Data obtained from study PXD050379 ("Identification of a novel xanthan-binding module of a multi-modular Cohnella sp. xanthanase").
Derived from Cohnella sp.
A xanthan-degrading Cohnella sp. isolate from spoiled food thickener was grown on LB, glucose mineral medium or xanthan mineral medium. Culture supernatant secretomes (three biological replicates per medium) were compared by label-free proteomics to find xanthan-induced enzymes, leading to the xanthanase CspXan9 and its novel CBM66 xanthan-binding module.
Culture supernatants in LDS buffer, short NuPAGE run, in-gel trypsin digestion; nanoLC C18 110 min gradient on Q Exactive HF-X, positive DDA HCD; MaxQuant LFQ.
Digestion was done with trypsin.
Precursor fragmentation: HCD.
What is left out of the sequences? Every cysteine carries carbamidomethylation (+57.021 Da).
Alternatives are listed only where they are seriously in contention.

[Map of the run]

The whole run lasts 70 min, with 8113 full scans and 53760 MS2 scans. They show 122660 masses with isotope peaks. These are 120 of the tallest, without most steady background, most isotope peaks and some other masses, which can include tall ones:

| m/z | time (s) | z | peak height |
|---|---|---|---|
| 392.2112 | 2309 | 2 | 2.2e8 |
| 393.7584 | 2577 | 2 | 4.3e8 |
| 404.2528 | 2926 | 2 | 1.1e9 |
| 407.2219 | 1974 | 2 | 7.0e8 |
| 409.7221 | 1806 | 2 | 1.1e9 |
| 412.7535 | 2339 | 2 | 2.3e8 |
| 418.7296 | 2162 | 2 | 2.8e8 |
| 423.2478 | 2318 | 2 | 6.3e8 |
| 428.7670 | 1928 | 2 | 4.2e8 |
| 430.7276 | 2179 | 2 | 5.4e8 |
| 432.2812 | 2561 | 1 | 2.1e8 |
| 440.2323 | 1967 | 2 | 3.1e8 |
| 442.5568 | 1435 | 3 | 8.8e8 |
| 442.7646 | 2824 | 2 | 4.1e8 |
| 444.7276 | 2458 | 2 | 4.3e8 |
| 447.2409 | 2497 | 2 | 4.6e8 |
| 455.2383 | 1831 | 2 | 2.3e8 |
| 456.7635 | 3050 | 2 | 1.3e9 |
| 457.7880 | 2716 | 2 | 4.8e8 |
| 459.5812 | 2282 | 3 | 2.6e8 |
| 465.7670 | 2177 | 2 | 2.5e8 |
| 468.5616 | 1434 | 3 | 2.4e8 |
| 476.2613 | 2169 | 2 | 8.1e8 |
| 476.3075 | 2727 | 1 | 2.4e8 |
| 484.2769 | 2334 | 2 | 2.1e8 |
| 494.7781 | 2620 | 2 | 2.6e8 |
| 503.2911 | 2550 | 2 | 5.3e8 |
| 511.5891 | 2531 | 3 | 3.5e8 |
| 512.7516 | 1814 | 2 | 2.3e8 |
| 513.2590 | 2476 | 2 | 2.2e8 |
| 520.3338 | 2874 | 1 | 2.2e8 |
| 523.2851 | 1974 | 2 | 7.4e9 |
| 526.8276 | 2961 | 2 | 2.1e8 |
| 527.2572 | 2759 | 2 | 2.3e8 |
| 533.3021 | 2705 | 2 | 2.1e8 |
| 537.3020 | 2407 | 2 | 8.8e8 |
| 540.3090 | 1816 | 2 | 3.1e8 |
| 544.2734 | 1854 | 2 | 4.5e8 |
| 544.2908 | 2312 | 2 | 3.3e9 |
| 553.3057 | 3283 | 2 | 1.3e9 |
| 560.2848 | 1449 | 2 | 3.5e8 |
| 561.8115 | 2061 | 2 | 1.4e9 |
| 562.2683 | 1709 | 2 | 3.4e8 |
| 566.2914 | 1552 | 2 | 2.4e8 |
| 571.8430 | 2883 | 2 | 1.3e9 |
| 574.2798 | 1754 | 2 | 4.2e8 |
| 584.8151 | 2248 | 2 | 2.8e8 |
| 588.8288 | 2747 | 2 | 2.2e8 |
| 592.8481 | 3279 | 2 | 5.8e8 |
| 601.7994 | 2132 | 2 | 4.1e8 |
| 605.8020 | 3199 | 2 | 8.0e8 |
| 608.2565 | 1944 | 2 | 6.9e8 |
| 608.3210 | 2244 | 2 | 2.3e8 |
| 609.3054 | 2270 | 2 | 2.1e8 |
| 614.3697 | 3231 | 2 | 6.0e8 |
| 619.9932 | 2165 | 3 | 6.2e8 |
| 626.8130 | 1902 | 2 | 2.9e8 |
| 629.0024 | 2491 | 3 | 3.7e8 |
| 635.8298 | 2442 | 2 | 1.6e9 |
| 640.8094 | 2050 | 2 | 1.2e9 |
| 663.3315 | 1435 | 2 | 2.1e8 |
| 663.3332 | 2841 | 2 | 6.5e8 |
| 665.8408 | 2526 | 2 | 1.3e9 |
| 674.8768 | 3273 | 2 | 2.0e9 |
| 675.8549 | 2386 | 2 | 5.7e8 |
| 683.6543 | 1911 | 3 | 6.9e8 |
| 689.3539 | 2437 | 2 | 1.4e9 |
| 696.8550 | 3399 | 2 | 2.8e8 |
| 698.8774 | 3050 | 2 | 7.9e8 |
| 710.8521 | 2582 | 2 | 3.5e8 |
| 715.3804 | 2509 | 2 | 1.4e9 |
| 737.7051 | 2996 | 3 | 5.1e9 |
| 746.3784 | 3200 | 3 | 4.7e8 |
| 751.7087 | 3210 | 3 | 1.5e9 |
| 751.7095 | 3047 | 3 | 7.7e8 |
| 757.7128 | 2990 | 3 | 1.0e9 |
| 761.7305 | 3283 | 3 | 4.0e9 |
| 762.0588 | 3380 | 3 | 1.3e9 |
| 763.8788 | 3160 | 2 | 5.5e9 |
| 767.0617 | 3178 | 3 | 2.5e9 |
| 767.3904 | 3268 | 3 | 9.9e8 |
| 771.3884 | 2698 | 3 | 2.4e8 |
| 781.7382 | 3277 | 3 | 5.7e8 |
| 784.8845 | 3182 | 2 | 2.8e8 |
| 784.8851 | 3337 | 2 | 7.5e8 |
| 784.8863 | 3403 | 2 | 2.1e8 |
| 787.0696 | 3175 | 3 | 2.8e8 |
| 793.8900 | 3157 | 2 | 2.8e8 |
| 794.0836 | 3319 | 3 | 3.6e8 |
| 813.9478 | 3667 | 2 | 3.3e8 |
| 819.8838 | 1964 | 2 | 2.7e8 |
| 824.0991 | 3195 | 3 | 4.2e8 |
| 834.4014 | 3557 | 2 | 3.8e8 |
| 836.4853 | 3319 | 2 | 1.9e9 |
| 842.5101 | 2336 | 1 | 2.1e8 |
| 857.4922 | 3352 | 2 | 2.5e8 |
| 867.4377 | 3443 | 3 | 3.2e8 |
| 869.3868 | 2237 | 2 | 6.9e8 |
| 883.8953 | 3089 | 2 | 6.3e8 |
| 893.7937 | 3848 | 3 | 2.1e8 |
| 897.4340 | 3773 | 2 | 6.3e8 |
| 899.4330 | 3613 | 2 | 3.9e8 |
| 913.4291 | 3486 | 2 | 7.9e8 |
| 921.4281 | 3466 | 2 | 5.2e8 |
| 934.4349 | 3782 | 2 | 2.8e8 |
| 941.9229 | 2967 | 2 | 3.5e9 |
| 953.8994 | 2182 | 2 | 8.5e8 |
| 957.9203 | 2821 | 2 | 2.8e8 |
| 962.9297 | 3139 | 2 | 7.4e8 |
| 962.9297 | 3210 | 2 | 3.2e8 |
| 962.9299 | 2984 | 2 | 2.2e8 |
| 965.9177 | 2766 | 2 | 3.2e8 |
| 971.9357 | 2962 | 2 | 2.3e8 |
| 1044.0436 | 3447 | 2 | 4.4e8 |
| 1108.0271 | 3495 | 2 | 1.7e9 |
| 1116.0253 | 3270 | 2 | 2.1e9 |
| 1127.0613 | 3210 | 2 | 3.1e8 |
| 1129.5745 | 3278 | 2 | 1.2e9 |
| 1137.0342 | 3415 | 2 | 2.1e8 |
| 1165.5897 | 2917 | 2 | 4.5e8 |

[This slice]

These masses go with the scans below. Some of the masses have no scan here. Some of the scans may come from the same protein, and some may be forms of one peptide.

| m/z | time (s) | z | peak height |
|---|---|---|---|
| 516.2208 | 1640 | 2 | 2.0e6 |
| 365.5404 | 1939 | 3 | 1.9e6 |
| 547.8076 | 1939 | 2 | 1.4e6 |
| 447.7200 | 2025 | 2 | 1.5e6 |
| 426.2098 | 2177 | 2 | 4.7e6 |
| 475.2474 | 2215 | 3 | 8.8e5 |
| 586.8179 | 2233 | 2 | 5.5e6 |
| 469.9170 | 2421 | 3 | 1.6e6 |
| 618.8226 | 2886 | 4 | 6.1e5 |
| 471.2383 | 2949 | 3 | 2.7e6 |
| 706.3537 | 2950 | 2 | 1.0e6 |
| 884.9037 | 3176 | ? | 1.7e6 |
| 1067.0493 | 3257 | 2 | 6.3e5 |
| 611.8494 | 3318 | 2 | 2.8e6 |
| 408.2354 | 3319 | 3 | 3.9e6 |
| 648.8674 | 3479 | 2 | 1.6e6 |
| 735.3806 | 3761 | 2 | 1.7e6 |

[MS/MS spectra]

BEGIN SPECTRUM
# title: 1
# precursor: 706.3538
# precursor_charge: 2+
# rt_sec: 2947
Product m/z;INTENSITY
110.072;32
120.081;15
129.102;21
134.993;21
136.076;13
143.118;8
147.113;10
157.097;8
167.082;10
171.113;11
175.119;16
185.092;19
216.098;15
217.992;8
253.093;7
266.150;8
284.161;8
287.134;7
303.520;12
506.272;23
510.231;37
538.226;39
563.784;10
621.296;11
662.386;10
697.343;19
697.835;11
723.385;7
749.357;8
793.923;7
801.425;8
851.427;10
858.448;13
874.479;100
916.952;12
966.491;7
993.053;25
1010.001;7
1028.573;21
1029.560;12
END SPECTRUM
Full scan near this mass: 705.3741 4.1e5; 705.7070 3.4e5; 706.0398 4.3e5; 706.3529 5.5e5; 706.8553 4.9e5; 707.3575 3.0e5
Peptide: GLDDHPDNLLFR, 0.99
Annotated peaks:
175.119 y1
874.479 y7
506.272 y8²⁺
563.784 y9²⁺
621.296 y10²⁺
171.113 b2
538.226 b5
143.118 a2
510.231 a5
697.343 precursor-H2O²⁺
697.835 precursor-NH3²⁺
253.093 DH internal
110.072 imm(H)
120.081 imm(F)

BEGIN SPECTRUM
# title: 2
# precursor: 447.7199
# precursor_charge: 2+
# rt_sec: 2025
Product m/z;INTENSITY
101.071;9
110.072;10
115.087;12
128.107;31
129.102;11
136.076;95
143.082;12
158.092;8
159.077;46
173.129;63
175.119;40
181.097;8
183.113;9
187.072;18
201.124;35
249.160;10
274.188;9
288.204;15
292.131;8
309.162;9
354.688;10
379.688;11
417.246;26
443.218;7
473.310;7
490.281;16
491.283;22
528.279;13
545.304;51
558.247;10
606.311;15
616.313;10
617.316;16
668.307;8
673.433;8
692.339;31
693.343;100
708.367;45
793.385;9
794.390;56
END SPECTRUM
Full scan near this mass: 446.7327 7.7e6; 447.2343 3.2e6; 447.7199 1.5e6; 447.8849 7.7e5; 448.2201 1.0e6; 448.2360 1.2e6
Peptide: DAYQELR, 0.90
Annotated peaks:
175.119 y1
288.204 y2
417.246 y3
545.304 y4
708.367 y5
354.688 y5²⁺
187.072 b2
158.092 y1-NH3
528.279 y4-NH3
159.077 a2
101.071 imm(Q)
136.076 imm(Y)

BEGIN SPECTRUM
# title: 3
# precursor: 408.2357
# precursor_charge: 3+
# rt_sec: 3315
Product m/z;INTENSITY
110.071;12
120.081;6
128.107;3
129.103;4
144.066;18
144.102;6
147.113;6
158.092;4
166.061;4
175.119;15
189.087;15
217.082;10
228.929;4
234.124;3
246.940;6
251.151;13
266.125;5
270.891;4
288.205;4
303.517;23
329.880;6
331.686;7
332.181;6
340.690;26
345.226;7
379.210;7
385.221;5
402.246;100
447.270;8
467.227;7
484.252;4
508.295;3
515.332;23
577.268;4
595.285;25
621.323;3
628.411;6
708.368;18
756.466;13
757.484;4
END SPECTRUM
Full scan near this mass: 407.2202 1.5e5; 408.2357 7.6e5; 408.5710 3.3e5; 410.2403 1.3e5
Peptide: DTLHQLLGGLR, 0.99
Annotated peaks:
175.119 y1
288.205 y2
345.226 y3
402.246 y4
515.332 y5
628.411 y6
756.466 y7
447.270 y8²⁺
217.082 b2
467.227 b4
595.285 b5
708.368 b6
158.092 y1-NH3
385.221 y4-NH3
577.268 b5-H2O
189.087 a2
251.151 LH internal
266.125 HQ internal
379.210 LHQ internal
110.071 imm(H)

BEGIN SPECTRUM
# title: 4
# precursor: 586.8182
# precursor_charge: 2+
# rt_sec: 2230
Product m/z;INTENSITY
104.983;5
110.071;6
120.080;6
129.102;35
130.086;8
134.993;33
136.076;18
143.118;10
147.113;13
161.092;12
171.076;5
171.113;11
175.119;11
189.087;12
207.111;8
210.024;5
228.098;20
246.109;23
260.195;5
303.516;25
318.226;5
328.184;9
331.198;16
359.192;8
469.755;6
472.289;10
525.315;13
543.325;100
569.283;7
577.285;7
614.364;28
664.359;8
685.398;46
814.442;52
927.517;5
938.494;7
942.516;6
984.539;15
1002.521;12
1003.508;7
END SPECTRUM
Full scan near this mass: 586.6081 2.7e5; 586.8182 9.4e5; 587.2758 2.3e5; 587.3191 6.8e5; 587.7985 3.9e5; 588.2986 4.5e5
Peptide: TSGIEAAPGTIR, 0.99
Annotated peaks:
175.119 y1
543.325 y5
614.364 y6
685.398 y7
814.442 y8
927.517 y9
984.539 y10
189.087 b2
246.109 b3
359.192 b4
525.315 y5-H2O
171.076 b2-H2O
228.098 b3-H2O
161.092 a2
331.198 a4
143.118 GI-CO internal
171.113 GI internal

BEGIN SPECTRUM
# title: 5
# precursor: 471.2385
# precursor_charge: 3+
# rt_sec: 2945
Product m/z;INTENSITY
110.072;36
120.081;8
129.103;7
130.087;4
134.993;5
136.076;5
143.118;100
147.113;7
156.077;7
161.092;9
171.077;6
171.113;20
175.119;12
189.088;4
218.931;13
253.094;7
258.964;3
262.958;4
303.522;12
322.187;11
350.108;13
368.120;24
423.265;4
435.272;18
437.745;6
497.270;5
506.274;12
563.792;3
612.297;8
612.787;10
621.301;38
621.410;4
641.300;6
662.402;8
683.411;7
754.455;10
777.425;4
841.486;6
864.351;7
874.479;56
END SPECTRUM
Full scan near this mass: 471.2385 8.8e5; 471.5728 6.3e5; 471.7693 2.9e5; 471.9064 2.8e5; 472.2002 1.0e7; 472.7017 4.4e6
Same neutral mass as scan 1, in a different charge state and at about the same time. Recurring here: that scan's b2, y1, y7, y8²⁺, y9²⁺ and y10²⁺.
Peptide: GLDDHPDNLLFR, 0.99
Annotated peaks:
175.119 y1
322.187 y2
435.272 y3
662.402 y5
777.425 y6
874.479 y7
437.745 y7²⁺
506.274 y8²⁺
563.792 y9²⁺
621.301 y10²⁺
171.113 b2
864.351 b8
497.270 y8-H2O²⁺
612.297 y10-H2O²⁺
612.787 y10-NH3²⁺
143.118 a2
253.094 DH internal
368.120 DDH internal
110.072 imm(H)
120.081 imm(F)
Probably mixed in: TSAFIYLK [z=2] - y1 147.113, b2 189.088, y3 423.265, y5 683.411, y6 754.455, y7 841.486

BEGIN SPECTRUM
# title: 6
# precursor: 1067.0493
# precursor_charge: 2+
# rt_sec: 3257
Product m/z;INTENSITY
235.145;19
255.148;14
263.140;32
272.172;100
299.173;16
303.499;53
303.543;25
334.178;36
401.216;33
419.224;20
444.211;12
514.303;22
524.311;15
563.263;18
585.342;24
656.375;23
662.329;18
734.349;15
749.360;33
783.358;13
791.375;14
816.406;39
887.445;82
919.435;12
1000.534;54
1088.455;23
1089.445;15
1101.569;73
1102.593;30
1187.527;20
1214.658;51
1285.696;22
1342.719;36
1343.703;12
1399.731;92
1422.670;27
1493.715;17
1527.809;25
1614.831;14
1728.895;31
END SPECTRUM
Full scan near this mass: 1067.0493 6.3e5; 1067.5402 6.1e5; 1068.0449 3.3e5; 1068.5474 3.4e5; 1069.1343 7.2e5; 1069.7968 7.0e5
Peptide: VYAAGGSQGGALTIACAALEPR, 0.99
Annotated peaks:
272.172 y2
401.216 y3
514.303 y4
585.342 y5
656.375 y6
816.406 y7
887.445 y8
1000.534 y9
1101.569 y10
1214.658 y11
1285.696 y12
1342.719 y13
1399.731 y14
1527.809 y15
1614.831 y16
1728.895 y18
263.140 b2
334.178 b3
734.349 b8
791.375 b9
919.435 b11
255.148 y2-NH3
235.145 a2
299.173 GGAL internal

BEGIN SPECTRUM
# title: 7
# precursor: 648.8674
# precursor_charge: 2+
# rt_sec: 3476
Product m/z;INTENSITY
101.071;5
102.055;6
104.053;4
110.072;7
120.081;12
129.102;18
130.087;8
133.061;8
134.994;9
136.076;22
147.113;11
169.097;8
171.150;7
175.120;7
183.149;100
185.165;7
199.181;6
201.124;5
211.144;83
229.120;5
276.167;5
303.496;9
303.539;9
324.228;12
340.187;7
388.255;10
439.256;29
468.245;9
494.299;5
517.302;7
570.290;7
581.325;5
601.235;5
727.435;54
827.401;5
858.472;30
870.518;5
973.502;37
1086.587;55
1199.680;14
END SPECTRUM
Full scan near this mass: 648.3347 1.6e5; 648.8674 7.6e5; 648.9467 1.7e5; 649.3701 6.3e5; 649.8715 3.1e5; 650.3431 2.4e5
Peptide: no peptide assigned

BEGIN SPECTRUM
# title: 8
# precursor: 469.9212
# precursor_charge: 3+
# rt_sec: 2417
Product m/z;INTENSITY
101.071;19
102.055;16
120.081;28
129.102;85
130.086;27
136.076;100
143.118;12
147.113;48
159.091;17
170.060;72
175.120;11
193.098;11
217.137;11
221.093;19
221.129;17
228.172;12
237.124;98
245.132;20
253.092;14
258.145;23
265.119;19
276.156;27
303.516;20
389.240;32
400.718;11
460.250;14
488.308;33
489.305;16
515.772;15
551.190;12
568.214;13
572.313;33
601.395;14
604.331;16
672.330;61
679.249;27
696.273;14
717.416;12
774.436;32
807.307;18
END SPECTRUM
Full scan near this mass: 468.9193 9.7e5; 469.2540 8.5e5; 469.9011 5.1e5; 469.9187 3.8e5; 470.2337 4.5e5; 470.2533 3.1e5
Peptide: TYLMVKPDGVER, 0.90
Annotated peaks:
175.120 y1
460.250 y4
672.330 y6
400.718 y7²⁺
515.772 y9²⁺
572.313 y10²⁺
265.119 b2
237.124 a2
102.055 imm(E)
136.076 imm(Y)

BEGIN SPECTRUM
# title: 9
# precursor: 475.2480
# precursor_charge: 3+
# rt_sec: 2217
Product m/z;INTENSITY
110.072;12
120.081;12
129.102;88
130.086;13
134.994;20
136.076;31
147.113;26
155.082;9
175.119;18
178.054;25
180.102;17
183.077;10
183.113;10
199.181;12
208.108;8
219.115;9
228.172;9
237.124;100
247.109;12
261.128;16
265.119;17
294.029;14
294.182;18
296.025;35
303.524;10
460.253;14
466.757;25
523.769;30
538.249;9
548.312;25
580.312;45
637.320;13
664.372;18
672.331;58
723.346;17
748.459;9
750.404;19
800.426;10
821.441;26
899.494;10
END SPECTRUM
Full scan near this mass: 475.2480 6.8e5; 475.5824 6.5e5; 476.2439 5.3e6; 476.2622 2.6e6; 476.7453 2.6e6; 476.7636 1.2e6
Compared with scan 8, the neutral mass is about 15.98 Da heavier. Shared peaks include scan 8's b2, y1, y4 and y6. Moved by the same mass, divided by the ion's charge: that scan's y9²⁺ to 523.769, y10²⁺ to 580.312.
Peptide: TYLM[Oxidation]VKPDGVER, 0.99
Annotated peaks:
175.119 y1
460.253 y4
672.331 y6
800.426 y7
899.494 y8
523.769 y9²⁺
580.312 y10²⁺
265.119 b2
548.312 y10-CH4SO²⁺
247.109 b2-H2O
237.124 a2
136.076 imm(Y)
Probably mixed in: KAIVDEFK [z=2] - y1 147.113, y2 294.182, y4 538.249, y5 637.320, y6 750.404, y7 821.441

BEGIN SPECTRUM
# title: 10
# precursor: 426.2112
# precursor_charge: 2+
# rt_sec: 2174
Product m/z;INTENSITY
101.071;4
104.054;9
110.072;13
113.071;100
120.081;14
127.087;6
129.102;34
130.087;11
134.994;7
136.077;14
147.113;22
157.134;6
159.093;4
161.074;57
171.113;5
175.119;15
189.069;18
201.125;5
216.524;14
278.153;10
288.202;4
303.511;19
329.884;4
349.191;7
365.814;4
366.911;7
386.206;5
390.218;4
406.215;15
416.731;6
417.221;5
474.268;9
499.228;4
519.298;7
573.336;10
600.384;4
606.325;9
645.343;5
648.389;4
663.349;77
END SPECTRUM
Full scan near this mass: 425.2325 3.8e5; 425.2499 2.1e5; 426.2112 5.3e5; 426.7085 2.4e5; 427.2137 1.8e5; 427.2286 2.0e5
Peptide: GMGSIGAMK, 0.99
Annotated peaks:
147.113 y1
278.153 y2
349.191 y3
406.215 y4
519.298 y5
606.325 y6
663.349 y7
189.069 b2
129.102 y1-H2O
130.087 y1-NH3
645.343 y7-H2O
161.074 a2
171.113 IG internal
201.125 SI internal
104.054 imm(M)

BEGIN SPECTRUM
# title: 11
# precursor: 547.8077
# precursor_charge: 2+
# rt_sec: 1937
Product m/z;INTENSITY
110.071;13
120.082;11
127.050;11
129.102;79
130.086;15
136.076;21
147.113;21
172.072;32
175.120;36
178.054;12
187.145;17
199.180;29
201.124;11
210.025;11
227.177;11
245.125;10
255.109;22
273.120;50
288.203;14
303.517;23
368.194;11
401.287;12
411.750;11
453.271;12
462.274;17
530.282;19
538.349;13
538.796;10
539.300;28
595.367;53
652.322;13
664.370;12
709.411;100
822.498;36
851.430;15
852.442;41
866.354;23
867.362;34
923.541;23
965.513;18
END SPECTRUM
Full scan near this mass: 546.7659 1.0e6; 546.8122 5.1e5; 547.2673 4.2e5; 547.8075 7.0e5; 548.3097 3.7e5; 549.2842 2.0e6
Peptide: GNTLNGHIIR, 0.99
Annotated peaks:
175.120 y1
288.203 y2
401.287 y3
538.349 y4
595.367 y5
709.411 y6
822.498 y7
411.750 y7²⁺
923.541 y8
462.274 y8²⁺
172.072 b2
273.120 b3
453.271 y8-H2O²⁺
255.109 b3-H2O
368.194 b4-H2O
245.125 a3
538.796 precursor-H2O²⁺
539.300 precursor-NH3²⁺
199.180 II-CO internal
227.177 II internal
110.071 imm(H)

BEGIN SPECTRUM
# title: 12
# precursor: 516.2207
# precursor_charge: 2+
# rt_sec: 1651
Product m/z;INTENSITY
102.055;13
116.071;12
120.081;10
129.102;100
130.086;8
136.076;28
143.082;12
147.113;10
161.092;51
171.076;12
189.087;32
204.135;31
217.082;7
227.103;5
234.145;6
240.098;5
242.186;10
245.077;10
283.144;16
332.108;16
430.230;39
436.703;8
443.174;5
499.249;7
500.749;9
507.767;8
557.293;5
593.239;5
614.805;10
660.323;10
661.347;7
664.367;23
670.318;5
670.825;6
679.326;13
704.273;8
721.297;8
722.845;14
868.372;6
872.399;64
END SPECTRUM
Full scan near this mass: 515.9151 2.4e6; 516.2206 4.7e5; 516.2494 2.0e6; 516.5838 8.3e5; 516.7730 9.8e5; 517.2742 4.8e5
Peptide: YFQEDDSK, 0.99
Annotated peaks:
147.113 y1
234.145 y2
593.239 y5
721.297 y6
868.372 y7
129.102 y1-H2O
130.086 y1-NH3
704.273 y6-NH3
283.144 a2
102.055 imm(E)
120.081 imm(F)
136.076 imm(Y)

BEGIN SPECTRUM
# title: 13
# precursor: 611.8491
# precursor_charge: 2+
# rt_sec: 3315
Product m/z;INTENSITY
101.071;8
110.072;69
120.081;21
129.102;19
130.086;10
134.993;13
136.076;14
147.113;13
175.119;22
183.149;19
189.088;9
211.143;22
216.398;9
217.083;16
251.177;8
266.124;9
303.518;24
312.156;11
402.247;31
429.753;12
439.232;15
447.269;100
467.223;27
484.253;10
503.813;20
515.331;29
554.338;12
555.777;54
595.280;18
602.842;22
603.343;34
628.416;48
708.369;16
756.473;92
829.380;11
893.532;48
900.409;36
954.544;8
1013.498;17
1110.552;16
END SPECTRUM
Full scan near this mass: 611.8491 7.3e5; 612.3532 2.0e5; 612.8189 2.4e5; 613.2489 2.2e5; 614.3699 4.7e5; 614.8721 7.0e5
Same neutral mass as scan 3, in a different charge state and at about the same time. The peaks in common include that scan's b5, b6, y1, y4, y5, y6, y7 and y8²⁺.
Peptide: DTLHQLLGGLR, 0.99
Annotated peaks:
175.119 y1
402.247 y4
515.331 y5
628.416 y6
756.473 y7
893.532 y8
447.269 y8²⁺
503.813 y9²⁺
554.338 y10²⁺
217.083 b2
467.223 b4
595.280 b5
708.369 b6
312.156 b3-H2O
189.088 a2
439.232 a4
602.842 precursor-H2O²⁺
603.343 precursor-NH3²⁺
266.124 HQ internal
101.071 imm(Q)
110.072 imm(H)

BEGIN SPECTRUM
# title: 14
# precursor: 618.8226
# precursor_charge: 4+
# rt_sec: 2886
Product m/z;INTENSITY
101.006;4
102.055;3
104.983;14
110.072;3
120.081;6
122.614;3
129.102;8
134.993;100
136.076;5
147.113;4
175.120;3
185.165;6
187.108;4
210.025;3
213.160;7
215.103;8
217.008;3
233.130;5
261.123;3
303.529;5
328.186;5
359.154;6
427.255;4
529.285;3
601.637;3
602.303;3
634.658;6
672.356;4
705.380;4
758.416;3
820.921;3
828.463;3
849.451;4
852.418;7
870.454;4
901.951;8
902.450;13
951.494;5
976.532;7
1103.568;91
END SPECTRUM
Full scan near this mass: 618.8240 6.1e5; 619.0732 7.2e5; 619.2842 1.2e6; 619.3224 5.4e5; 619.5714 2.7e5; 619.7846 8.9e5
Peptide: SGVDVLVVDSAHGHHIDIVTM[Oxidation]VR, 0.90
Annotated peaks:
175.120 y1
849.451 y7
852.418 y15²⁺
901.951 y16²⁺
601.637 y16³⁺
951.494 y17²⁺
634.658 y17³⁺
672.356 y18³⁺
705.380 y19³⁺
359.154 b4
110.072 imm(H)
902.450 y16²⁺ iso1

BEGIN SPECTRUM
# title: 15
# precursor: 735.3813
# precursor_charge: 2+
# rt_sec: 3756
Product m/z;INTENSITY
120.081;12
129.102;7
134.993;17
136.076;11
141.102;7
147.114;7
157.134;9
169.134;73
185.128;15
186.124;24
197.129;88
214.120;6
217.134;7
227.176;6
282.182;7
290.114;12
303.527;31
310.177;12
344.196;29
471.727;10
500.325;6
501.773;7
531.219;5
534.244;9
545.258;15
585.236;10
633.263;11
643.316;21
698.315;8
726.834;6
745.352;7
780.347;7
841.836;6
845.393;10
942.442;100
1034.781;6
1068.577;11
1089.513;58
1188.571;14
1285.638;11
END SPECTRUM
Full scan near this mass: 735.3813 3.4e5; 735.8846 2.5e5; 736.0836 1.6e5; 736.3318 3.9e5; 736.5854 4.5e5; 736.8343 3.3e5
Peptide: LAPVFPFLCDYK, 0.99
Annotated peaks:
147.114 y1
310.177 y2
585.236 y4
698.315 y5
845.393 y6
942.442 y7
471.727 y7²⁺
1089.513 y8
545.258 y8²⁺
1188.571 y9
1285.638 y10
643.316 y10²⁺
185.128 b2
282.182 b3
129.102 y1-H2O
157.134 a2
169.134 PV-CO internal
197.129 PV internal
344.196 PVF internal
120.081 imm(F)
136.076 imm(Y)

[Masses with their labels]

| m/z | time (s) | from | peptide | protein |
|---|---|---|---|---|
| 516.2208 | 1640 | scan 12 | YFQEDDSK | guaB |
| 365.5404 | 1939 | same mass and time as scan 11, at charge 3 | GNTLNGHIIR | Alpha/beta fold hydrolase (A0ABT6TBJ5) |
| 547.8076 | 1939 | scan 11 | GNTLNGHIIR | Alpha/beta fold hydrolase (A0ABT6TBJ5) |
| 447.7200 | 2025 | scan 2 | DAYQELR | Alpha/beta fold hydrolase (A0ABT6TBJ5) |
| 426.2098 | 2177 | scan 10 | GMGSIGAMK | guaB |
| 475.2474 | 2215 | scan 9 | TYLM[Oxidation]VKPDGVER | ndk |
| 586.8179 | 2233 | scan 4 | TSGIEAAPGTIR | ndk |
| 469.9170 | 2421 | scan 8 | TYLMVKPDGVER | ndk |
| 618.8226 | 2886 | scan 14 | SGVDVLVVDSAHGHHIDIVTM[Oxidation]VR | guaB |
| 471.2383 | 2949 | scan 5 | GLDDHPDNLLFR | Alpha/beta fold hydrolase (A0ABT6TBJ5) |
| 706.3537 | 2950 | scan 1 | GLDDHPDNLLFR | Alpha/beta fold hydrolase (A0ABT6TBJ5) |
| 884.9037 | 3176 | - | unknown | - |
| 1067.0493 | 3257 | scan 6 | VYAAGGSQGGALTIACAALEPR | Alpha/beta fold hydrolase (A0ABT6TBJ5) |
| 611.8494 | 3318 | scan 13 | DTLHQLLGGLR | guaB |
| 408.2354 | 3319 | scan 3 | DTLHQLLGGLR | guaB |
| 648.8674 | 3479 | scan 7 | unknown | - |
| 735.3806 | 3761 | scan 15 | LAPVFPFLCDYK | Alpha/beta fold hydrolase (A0ABT6TBJ5) |

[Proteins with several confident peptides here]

- Scans 1, 2, 5, 6, 11 and 15: 5 peptides of Alpha/beta fold hydrolase (KB449_04510, A0ABT6TBJ5, Cohnella hashimotonis). These scans cover residues 132-153, 177-198, 202-213 and 223-229 of its 319 residues.
- Scans 3, 10, 12, 13 and 14: 4 peptides of Inosine-5'-monophosphate dehydrogenase (guaB, A0ABT6TR57, Cohnella hashimotonis). These scans cover residues 241-263, 388-396, 403-410 and 428-438 of its 485 residues.
- Scans 4, 8 and 9: 2 peptides of Nucleoside diphosphate kinase (ndk, A0ABT6TGQ2, Cohnella hashimotonis). These scans cover residues 4-15 and 91-102 of its 147 residues.